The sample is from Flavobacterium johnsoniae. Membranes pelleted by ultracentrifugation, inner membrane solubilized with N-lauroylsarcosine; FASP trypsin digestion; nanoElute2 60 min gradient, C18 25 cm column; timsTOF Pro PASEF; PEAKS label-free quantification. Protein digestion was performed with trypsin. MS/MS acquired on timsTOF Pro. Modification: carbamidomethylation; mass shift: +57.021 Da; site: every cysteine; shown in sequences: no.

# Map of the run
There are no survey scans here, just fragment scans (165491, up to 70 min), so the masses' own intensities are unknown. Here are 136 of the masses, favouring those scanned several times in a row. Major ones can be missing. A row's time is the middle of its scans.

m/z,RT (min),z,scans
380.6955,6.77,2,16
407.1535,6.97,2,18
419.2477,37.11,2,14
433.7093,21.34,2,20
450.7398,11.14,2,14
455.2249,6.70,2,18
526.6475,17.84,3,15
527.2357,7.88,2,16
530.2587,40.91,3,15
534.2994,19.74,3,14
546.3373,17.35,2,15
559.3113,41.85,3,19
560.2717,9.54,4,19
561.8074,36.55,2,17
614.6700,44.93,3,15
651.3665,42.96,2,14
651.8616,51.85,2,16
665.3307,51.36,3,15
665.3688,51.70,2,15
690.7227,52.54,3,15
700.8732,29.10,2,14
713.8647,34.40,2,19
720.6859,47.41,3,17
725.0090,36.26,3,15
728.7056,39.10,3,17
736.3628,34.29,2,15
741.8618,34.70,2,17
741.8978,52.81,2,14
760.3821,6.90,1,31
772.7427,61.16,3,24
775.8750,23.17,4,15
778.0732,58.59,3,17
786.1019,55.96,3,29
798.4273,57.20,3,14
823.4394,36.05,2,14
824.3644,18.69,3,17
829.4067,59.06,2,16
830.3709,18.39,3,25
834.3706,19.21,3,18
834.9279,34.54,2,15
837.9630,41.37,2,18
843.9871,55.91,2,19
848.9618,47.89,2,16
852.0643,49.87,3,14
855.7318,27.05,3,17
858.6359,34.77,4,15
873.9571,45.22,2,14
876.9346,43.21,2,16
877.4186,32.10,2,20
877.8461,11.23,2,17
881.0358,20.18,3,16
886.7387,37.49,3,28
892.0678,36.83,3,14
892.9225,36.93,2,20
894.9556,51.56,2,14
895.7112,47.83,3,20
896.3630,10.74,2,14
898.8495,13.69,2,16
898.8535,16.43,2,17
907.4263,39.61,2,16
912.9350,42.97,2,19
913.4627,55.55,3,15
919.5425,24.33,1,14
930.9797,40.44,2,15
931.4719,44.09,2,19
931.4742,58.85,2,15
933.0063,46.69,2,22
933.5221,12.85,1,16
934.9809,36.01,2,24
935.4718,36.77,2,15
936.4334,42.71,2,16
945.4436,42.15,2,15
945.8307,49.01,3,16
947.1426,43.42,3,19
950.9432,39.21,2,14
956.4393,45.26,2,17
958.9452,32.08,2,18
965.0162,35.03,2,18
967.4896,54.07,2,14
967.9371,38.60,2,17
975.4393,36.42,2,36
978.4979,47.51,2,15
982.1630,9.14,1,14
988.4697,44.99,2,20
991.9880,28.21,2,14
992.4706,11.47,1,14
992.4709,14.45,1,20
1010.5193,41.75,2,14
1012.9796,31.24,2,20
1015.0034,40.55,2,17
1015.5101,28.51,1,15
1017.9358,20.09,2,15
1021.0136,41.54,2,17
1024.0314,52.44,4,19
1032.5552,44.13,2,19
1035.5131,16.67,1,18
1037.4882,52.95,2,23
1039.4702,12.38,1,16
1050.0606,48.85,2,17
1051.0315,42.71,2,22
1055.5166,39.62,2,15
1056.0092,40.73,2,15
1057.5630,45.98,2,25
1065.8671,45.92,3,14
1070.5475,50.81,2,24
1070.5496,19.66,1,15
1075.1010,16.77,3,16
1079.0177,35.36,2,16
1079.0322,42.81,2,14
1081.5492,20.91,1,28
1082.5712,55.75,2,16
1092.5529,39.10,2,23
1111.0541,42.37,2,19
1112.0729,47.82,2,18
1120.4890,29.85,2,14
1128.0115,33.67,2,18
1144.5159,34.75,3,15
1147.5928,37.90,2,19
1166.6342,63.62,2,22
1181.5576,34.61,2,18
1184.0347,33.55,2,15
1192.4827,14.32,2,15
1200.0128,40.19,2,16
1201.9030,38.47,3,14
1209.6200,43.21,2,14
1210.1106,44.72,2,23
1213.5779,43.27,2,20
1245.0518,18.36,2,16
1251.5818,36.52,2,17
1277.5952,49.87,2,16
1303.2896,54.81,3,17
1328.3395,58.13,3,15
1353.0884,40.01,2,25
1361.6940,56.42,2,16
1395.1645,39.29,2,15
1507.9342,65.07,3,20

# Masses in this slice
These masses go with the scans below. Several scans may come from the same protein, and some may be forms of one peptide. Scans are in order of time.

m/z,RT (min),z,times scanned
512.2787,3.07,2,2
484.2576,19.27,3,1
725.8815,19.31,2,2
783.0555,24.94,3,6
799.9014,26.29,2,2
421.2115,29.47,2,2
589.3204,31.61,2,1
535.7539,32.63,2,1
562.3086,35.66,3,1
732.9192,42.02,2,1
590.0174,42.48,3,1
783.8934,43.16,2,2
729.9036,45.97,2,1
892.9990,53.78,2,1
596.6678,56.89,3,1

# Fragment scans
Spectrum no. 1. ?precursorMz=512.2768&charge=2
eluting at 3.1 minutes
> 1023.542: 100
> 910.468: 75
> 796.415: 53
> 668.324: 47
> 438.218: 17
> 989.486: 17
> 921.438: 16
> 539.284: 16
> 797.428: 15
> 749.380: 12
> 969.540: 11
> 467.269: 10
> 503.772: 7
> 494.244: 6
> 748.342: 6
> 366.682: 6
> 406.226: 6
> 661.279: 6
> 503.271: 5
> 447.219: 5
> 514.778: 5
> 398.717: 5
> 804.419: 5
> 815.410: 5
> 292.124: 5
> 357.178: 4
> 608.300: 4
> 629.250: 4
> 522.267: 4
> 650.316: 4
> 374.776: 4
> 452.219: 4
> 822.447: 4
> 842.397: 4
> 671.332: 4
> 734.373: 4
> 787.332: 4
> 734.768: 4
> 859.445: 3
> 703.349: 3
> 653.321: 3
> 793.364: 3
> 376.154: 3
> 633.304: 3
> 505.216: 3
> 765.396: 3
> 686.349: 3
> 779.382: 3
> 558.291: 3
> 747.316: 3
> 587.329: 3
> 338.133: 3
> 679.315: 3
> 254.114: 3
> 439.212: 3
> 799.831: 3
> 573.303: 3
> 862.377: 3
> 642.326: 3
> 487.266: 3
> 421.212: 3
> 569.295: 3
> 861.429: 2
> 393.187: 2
Fragment matches: b6-17^2+ (366.682); y6^2+ (398.717); y3-17 (421.212); y7-17^2+ (447.219); b4-18 (467.269); precursor-18^2+ (503.271); precursor-17^2+ (503.772); y4 (539.284); b5-17 (569.295); y5-18 (650.316); y5 (668.324); b6 (749.380); y6-17 (779.382); y6 (796.415); b7-18 (859.445); y7 (910.468); precursor (1023.542)
Suggested sequence: LNKETYQK (0.98)

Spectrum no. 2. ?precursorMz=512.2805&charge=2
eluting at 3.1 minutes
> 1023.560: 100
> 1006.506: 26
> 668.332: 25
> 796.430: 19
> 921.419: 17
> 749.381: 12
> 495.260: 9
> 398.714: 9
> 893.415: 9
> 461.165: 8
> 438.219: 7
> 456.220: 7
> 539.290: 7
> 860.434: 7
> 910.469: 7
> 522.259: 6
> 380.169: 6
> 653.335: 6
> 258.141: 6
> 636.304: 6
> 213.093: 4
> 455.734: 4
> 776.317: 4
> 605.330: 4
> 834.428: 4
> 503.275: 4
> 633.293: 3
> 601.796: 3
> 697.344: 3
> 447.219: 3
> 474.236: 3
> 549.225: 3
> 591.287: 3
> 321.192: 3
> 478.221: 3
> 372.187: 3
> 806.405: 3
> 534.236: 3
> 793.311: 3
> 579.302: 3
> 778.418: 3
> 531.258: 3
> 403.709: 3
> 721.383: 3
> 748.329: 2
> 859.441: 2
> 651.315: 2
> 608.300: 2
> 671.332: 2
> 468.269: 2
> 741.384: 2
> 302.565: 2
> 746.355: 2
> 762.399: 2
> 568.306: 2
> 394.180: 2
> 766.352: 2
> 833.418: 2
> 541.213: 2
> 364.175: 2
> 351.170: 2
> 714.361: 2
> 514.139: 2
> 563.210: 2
Same precursor as scan 1 and at about the same time. Recurring here: scan 1's b6, y4, y5, y6, y6^2+ and y7.
Fragment matches: y2-17 (258.141); y6^2+ (398.714); y7-17^2+ (447.219); y7^2+ (455.734); precursor-18^2+ (503.275); y4-17 (522.259); y4 (539.290); b5-18 (568.306); y5-17 (651.315); y5 (668.332); b6 (749.381); y6-18 (778.418); y6 (796.430); b7-18 (859.441); b7-17 (860.434); y7 (910.469); precursor (1023.560)
Suggested sequence: LNKETYQK (0.98)

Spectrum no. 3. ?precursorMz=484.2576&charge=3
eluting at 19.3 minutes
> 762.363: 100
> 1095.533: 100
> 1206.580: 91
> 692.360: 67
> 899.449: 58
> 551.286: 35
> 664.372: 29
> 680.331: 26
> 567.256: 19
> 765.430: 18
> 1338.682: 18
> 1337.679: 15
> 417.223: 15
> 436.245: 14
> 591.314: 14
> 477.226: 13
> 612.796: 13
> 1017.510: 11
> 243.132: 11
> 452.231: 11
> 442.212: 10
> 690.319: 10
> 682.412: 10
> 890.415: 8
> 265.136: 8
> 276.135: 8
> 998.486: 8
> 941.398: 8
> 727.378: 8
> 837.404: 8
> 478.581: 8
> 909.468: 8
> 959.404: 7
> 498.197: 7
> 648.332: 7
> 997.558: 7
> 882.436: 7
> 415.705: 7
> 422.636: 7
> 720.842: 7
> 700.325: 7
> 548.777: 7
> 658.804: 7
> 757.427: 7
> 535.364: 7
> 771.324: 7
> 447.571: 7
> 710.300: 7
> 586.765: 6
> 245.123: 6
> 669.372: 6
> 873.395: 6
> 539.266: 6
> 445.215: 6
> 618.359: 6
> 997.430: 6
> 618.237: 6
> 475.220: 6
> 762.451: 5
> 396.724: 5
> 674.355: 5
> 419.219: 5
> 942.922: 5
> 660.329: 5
Fragment matches: y5^2+ (276.135); y4-17 (419.219); y4 (436.245); precursor-17^3+ (478.581); y10-18^2+ (539.266); y11^2+ (612.796); y12-18^2+ (660.329); y7 (762.363); y9 (998.486); y10 (1095.533); y11-18 (1206.580); y12 (1337.679); y12 iso1 (1338.682)
Suggested sequence: ILEPVHPNDTSTK (0.99)

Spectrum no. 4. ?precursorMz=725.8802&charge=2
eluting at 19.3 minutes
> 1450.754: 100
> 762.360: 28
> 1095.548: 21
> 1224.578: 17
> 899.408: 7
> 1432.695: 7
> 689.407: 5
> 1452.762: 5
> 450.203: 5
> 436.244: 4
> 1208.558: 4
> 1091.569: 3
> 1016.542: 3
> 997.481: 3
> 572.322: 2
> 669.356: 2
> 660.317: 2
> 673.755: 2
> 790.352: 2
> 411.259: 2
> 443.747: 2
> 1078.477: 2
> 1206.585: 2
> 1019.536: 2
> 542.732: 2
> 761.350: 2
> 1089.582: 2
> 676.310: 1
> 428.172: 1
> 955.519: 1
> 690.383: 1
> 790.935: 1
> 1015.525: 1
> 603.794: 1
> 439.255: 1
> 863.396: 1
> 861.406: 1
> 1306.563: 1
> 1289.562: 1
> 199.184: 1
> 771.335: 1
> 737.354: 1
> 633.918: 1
Same neutral mass as scan 3, in a different charge state and at about the same time. Shared peaks include that scan's y4, y7 and y10.
Fragment matches: a2 (199.184); y4 (436.244); internal-LEPV (439.255); y11-18^2+ (603.794); internal-PVHPND (660.317); b6 (689.407); y7 (762.360); y8 (899.408); b9 (1015.525); y10 (1095.548); y11-18 (1206.585); y11 (1224.578); precursor (1450.754)
Suggested sequence: ILEPVHPNDTSTK (0.90)

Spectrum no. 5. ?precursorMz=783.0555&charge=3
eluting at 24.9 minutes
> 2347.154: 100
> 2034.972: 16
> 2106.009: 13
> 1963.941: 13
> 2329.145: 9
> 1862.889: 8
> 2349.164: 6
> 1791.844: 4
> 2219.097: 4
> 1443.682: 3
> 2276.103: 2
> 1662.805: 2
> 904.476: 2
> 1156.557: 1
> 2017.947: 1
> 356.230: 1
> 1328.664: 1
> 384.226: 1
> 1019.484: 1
Fragment matches: y18 (2106.009); y19 (2219.097); precursor (2347.154)
Suggested sequence: KICDILSSQINDFLHEAESK (0.45); alternatively AGLAATAESYKQHNQDLINSSK isolated at M+1 (0.20)
More than one sequence is compatible with the scan.

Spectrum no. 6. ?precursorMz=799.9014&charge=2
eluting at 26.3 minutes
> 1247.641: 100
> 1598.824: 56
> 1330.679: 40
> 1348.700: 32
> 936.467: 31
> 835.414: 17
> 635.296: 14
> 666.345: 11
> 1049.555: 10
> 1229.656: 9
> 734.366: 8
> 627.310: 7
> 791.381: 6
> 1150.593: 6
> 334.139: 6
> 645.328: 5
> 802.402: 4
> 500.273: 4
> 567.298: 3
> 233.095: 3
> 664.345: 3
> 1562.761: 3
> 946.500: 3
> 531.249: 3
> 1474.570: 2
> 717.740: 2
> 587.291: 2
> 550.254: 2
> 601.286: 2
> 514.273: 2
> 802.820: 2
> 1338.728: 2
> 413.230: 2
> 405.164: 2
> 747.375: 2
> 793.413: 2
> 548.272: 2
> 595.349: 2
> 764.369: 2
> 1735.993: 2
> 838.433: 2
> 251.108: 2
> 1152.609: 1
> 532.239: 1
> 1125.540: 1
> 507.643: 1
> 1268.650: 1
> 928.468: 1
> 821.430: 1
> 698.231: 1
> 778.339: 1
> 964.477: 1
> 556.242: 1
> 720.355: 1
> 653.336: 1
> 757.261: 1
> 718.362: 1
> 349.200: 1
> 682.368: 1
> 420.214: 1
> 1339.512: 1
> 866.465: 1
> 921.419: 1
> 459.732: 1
Fragment matches: b2-18 (233.095); b3-18 (334.139); y4 (420.214); y9-18^2+ (459.732); y5-17 (531.249); b5-18 (532.239); y5 (548.272); b5 (550.254); y11-17^2+ (567.298); y6 (635.296); b6-18 (645.328); y13-17^2+ (666.345); y14^2+ (718.362); y7 (734.366); b7 (764.369); precursor-17^2+ (791.381); y8 (835.414); y9 (936.467); b9-18 (946.500); y10 (1049.555); y11 (1150.593); y12-18 (1229.656); y12 (1247.641); y13-18 (1330.679); y13 (1348.700)
Suggested sequence: YSTPTITTVSQSGEK (0.99)

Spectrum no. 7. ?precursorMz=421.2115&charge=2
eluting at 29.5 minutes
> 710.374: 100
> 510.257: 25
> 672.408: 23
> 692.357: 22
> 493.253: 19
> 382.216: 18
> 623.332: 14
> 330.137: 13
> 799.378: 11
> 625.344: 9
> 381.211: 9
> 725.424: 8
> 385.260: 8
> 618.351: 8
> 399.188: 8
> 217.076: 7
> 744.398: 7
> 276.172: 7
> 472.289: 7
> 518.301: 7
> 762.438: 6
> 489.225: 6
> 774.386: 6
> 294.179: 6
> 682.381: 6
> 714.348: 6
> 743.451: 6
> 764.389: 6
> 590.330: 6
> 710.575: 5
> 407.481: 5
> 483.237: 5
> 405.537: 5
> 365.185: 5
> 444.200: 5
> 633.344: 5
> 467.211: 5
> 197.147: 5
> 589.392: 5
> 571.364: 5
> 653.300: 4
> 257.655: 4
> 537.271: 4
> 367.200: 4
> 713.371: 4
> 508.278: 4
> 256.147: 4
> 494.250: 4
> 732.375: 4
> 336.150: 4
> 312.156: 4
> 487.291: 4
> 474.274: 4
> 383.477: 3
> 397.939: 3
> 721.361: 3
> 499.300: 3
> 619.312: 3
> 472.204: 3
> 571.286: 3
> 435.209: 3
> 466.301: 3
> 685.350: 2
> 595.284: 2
Fragment matches: y2 (294.179); y3 (381.211); y4 (510.257); y5 (623.332); y6-18 (692.357); y6 (710.374)
Suggested sequence: MSLESFK (0.99)

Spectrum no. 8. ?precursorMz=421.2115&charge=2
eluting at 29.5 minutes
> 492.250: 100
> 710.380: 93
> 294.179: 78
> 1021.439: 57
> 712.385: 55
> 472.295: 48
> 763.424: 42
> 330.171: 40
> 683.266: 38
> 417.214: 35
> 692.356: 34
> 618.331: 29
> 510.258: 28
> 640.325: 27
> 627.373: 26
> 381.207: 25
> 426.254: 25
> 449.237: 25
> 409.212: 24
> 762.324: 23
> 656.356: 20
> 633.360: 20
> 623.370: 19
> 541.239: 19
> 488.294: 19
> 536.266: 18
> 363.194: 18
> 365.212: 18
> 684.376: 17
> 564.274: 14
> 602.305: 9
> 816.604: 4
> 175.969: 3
The same precursor as scan 7 and at about the same time. Shared peaks include that scan's y2, y3, y4 and y6.
Fragment matches: y2 (294.179); y3 (381.207); y4-18 (492.250); y4 (510.258); y6-18 (692.356); y6 (710.380)
Suggested sequence: MSLESFK (0.95)

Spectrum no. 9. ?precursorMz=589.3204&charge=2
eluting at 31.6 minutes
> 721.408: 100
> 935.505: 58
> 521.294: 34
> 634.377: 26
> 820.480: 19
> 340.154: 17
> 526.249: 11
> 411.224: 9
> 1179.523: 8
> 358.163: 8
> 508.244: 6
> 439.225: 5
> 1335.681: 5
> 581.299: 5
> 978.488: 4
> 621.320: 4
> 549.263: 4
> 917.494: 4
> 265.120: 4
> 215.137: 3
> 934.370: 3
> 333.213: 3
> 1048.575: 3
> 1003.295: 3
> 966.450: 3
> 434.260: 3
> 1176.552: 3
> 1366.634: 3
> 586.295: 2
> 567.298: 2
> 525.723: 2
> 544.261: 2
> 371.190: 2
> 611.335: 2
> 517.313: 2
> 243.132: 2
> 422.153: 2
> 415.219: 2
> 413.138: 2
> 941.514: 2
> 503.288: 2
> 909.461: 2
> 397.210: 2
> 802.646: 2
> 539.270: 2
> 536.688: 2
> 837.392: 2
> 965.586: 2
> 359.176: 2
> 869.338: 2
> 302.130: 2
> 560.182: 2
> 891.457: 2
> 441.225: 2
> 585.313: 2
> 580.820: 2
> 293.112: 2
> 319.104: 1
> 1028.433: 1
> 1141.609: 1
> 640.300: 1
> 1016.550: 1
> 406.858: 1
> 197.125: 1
Fragment matches: a2 (215.137); b2 (243.132); y3 (333.213); b3-18 (340.154); b3 (358.163); internal-LDVS (415.219); y4 (434.260); y5-18 (503.288); y5 (521.294); b5-18 (526.249); b5 (544.261); y6 (634.377); y7 (721.408); y8 (820.480); y9-18 (917.494); y9 (935.505)
Suggested sequence: ELDVSISTVSK (0.99)

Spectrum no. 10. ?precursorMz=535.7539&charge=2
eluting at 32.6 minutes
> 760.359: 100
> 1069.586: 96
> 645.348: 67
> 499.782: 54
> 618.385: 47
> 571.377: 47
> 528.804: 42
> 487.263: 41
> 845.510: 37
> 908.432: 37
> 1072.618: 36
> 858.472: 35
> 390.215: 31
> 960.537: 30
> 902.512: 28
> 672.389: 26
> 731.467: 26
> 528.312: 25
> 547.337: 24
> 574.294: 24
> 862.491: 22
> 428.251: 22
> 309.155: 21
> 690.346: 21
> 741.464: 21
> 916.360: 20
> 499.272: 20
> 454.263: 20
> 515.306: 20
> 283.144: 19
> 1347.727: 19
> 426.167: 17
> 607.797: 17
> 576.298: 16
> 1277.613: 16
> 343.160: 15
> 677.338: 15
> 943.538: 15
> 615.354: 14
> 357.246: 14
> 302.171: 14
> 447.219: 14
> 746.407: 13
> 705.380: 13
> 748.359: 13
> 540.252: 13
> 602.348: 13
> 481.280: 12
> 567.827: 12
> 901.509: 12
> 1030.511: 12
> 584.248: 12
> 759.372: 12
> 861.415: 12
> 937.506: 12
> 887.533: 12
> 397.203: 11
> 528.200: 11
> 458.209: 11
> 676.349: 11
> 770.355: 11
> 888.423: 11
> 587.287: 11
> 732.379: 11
Fragment matches: a2 (283.144); y3 (390.215); b3 (426.167); y4 (487.263); y5 (574.294); y6 (645.348); y7 (760.359)
Suggested sequence: YFDASPWGK (0.99)

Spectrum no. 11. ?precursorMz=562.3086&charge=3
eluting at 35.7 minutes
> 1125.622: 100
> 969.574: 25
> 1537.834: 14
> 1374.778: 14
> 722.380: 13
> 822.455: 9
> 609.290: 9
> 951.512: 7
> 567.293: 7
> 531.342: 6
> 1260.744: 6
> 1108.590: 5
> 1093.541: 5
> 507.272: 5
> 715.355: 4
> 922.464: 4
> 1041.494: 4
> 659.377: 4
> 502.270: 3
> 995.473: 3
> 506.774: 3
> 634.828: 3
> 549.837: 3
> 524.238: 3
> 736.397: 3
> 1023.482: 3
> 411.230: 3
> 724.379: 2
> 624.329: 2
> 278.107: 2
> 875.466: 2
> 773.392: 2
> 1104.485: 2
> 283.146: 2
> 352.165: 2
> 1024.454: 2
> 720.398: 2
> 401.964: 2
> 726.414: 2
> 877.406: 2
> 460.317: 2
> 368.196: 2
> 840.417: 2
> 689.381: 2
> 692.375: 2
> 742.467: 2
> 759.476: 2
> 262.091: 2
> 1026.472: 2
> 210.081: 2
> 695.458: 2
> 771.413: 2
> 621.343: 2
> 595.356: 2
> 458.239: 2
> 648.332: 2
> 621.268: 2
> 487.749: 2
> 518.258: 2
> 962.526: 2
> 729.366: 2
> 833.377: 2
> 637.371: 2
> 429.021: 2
Fragment matches: a2 (283.146); y4 (460.317); y5 (531.342); y9 (969.574); b8-18 (1023.482); b8-17 (1024.454); b8 (1041.494); y11 (1260.744); y12 (1374.778); y13 (1537.834)
Suggested sequence: FYNYKPNNIALSLK (0.99)

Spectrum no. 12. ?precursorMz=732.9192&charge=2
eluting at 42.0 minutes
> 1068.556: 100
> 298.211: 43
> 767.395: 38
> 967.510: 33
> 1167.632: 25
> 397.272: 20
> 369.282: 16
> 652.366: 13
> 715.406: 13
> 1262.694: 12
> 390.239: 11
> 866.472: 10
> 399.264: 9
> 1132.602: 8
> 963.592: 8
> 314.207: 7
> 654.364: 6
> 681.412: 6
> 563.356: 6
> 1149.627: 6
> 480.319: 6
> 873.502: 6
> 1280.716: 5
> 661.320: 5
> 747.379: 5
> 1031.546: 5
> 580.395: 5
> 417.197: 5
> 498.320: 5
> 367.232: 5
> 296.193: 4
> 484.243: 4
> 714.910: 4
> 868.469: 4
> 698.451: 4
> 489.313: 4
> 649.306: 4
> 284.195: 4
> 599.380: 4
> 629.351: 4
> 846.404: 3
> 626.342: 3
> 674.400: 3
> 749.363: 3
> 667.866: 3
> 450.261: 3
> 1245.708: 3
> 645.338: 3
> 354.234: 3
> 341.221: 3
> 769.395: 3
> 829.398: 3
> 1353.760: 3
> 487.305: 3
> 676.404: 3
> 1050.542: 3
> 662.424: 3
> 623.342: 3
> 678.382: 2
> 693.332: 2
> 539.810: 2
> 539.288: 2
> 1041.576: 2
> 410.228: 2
Fragment matches: b3 (298.211); internal-LVT (314.207); y4 (390.239); internal-TTVD (417.197); b5-18 (480.319); b5 (498.320); b6 (599.380); y6 (652.366); y13-17^2+ (667.866); b7 (698.451); y7 (767.395); y8 (866.472); y9 (967.510); y10-18 (1050.542); y10 (1068.556); y11-18 (1149.627); y11 (1167.632); y12-18 (1262.694); y12 (1280.716)
Suggested sequence: IALVTTVDYVSVGK (0.99)

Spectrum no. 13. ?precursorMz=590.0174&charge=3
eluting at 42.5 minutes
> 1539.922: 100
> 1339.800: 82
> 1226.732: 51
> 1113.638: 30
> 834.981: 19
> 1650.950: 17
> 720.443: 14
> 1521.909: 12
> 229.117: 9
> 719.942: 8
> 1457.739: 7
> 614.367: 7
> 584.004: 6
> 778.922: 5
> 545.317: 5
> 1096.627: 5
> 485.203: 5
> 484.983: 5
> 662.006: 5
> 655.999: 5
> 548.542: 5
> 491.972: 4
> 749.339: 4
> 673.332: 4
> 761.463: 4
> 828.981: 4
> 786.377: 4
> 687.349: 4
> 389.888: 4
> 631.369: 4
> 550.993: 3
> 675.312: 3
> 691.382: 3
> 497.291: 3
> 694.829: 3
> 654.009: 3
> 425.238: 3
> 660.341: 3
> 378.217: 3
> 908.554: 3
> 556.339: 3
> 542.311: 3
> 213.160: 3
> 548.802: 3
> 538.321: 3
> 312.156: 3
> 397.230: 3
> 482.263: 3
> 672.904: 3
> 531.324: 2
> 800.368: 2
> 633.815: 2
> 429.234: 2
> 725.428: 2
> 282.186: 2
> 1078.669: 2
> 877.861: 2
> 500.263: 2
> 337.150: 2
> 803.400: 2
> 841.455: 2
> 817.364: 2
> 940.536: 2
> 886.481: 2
Fragment matches: internal-VL (213.160); b2 (229.117); b3-18 (312.156); b4 (429.234); b5 (542.311); y10-17^2+ (548.802); precursor-18^3+ (584.004); y6-18 (614.367); y13^2+ (719.942); y14-18^2+ (761.463); y15^2+ (834.981); y8-17 (886.481); y10-17 (1096.627); y10 (1113.638); y11 (1226.732); y12 (1339.800); y14-18 (1521.909); y14 (1539.922); y15-18 (1650.950)
Suggested sequence: VETVLLPIRDGLTVSR (0.90)

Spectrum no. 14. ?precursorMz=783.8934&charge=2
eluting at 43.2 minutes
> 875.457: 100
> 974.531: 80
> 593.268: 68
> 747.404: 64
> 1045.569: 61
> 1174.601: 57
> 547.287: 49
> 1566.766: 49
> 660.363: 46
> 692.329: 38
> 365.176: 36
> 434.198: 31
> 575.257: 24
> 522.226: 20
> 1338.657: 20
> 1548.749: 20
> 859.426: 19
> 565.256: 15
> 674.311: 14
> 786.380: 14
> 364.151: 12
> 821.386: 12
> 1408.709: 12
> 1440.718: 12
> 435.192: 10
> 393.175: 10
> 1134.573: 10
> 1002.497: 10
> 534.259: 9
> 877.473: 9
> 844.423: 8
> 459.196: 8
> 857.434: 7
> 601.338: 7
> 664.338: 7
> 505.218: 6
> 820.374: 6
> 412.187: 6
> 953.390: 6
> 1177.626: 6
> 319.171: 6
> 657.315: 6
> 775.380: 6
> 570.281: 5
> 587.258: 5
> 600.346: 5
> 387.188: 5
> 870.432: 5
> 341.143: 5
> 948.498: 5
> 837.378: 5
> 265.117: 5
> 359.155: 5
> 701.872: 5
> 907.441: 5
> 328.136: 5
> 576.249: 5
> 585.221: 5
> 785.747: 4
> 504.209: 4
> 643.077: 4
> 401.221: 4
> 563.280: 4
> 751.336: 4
Fragment matches: y3 (319.171); internal-AYE (364.151); b4 (393.175); y4 (434.198); b5-18 (504.209); b5 (522.226); y5 (547.287); b6-18 (575.257); b6 (593.268); y6 (660.363); b7-18 (674.311); b7 (692.329); y7 (747.404); precursor-17^2+ (775.380); b8 (820.374); y8-18 (857.434); y8 (875.457); y9 (974.531); b10-18 (1002.497); y10 (1045.569); y11 (1174.601); y13 (1408.709)
Suggested sequence: SAAYEAVQSLIDSGR (0.99)

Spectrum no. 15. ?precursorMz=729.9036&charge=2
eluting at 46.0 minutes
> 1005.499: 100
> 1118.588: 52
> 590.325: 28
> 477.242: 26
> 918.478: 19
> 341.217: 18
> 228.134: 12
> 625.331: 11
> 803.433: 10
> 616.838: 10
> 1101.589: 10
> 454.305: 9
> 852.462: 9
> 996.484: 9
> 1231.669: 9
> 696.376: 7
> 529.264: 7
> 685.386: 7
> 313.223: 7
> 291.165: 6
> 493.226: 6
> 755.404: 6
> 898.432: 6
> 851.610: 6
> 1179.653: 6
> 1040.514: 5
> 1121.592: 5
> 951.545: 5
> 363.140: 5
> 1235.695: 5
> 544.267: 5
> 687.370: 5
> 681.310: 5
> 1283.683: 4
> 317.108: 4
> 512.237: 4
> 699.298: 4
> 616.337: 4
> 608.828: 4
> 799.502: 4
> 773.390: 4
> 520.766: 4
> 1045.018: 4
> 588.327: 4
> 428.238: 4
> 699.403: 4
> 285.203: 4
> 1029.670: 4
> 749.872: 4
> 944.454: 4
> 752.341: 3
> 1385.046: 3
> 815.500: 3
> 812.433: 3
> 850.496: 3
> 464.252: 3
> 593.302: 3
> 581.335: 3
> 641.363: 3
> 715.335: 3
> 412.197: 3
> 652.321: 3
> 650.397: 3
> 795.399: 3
Fragment matches: b3 (228.134); y3 (291.165); a4 (313.223); internal-SDN (317.108); b4 (341.217); b5 (454.305); y4 (477.242); y5 (590.325); y11^2+ (616.337); y7 (803.433); b9-17 (852.462); y8 (918.478); y9 (1005.499); y10 (1118.588); y11 (1231.669)
Suggested sequence: GGIILSDNVLWSGK (0.99)

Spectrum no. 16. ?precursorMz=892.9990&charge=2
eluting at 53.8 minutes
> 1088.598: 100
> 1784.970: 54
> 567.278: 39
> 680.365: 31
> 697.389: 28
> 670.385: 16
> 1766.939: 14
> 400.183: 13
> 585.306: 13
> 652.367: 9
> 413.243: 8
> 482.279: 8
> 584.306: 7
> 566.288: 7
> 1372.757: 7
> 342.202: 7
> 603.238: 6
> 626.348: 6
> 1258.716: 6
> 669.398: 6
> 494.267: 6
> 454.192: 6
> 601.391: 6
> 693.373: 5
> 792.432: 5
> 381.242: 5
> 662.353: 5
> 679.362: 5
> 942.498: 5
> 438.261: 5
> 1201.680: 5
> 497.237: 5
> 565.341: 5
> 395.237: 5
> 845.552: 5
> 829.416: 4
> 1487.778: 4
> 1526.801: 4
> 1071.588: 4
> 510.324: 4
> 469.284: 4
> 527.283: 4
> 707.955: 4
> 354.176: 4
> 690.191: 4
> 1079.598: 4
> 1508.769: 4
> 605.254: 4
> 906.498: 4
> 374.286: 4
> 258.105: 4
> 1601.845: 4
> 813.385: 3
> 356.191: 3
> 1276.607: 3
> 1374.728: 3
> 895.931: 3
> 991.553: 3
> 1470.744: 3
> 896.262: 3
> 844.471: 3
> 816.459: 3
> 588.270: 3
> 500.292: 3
Fragment matches: internal-LLD (342.202); internal-LDNG (400.183); b4 (413.243); b5 (527.283); b6-18 (566.288); b6-17 (567.278); b6 (584.306); y5 (601.391); internal-PFNED (603.238); a7 (669.398); b7-17 (680.365); b7 (697.389); y14-17^2+ (792.432); y7 (844.471); y8 (991.553); y9-17 (1071.588); y9 (1088.598); y10 (1201.680); y11 (1258.716); y12 (1372.757); y13-17 (1470.744); y13 (1487.778); b14-17 (1508.769)
Suggested sequence: ALLDNGLPFNEDLIIK (0.70); alternatively ALLDNGIPFNEDLIIK (0.30)
Leucine and isoleucine cannot be told apart here.

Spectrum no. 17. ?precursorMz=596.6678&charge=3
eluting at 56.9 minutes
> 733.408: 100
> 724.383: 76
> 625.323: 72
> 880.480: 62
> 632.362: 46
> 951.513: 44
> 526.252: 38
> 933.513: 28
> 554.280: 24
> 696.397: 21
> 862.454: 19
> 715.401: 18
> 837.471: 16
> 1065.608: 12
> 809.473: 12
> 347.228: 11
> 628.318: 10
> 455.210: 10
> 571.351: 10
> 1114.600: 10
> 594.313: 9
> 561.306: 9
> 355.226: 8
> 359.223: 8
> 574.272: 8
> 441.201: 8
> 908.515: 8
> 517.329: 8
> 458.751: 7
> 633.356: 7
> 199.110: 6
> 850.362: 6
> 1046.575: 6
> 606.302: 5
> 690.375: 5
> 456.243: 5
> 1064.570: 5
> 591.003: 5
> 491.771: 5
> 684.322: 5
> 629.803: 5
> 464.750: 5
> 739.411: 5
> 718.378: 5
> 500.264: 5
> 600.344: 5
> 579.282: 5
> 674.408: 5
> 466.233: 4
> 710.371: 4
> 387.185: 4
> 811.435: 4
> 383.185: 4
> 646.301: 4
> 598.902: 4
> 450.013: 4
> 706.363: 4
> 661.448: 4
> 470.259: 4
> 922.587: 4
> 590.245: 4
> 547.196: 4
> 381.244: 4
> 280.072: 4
Fragment matches: y3 (347.228); internal-TDGI (387.185); b4 (441.201); internal-PEDL (455.210); y5 (517.329); internal-PEDLA (526.252); b5 (554.280); b6 (625.323); y6 (632.362); y13^2+ (674.408); a7 (696.397); b7-18 (706.363); y7-18 (715.401); b7 (724.383); y7 (733.408); a8 (809.473); b8 (837.471); y8-18 (862.454); y8 (880.480); b9 (908.515); y9-18 (933.513); y9 (951.513); y10-18 (1046.575)
Suggested sequence: VPEDLAVIAFTDGIISK (0.99)

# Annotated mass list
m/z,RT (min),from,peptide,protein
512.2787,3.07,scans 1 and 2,LNKETYQK,"O-methyltransferase, family 3 (A5FJ13)"
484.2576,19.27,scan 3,ILEPVHPNDTSTK,"O-methyltransferase, family 3 (A5FJ13)"
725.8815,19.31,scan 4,ILEPVHPNDTSTK,"O-methyltransferase, family 3 (A5FJ13)"
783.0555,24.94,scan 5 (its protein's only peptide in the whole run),KICDILSSQINDFLHEAESK (only a guess),"Uncharacterized protein (A0A1J7BLY4), if the peptide is right (rests on one peptide)"
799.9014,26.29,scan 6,YSTPTITTVSQSGEK,"Transcriptional regulator, LacI family (A0A1M6QQ19)"
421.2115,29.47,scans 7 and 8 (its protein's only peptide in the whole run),MSLESFK,Uncharacterized protein (A0A1M5JJ49) (rests on one peptide)
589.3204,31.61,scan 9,ELDVSISTVSK,"Transcriptional regulator, LacI family (A0A1M6QQ19)"
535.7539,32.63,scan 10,YFDASPWGK,"O-methyltransferase, family 3 (A5FJ13)"
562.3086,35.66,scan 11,FYNYKPNNIALSLK,"Transcriptional regulator, LacI family (A0A1M6QQ19)"
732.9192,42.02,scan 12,IALVTTVDYVSVGK,"Transcriptional regulator, LacI family (A0A1M6QQ19)"
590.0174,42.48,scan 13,VETVLLPIRDGLTVSR,"O-methyltransferase, family 3 (A5FJ13)"
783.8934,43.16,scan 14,SAAYEAVQSLIDSGR,"Transcriptional regulator, LacI family (A0A1M6QQ19)"
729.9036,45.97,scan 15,GGIILSDNVLWSGK,"O-methyltransferase, family 3 (A5FJ13)"
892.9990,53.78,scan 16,ALLDNGLPFNEDLIIK (I or L uncertain),"Transcriptional regulator, LacI family (A0A1M6QQ19)"
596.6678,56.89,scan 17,VPEDLAVIAFTDGIISK,"Transcriptional regulator, LacI family (A0A1M6QQ19)"

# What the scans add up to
- Scans 1, 2, 3, 4, 10, 13 and 15: 5 peptides of O-methyltransferase, family 3 (Fjoh_1776, A5FJ13). These scans cover residues 26-33, 101-109, 155-181 and 196-211 of its 213 residues.
- Scans 6, 9, 11, 12, 14, 16 and 17: 7 peptides of Transcriptional regulator, LacI family (SAMN05444388_101541, A0A1M6QQ19). These scans cover residues 13-23, 45-58, 170-184, 187-200, 209-224 and 269-300 of its 343 residues.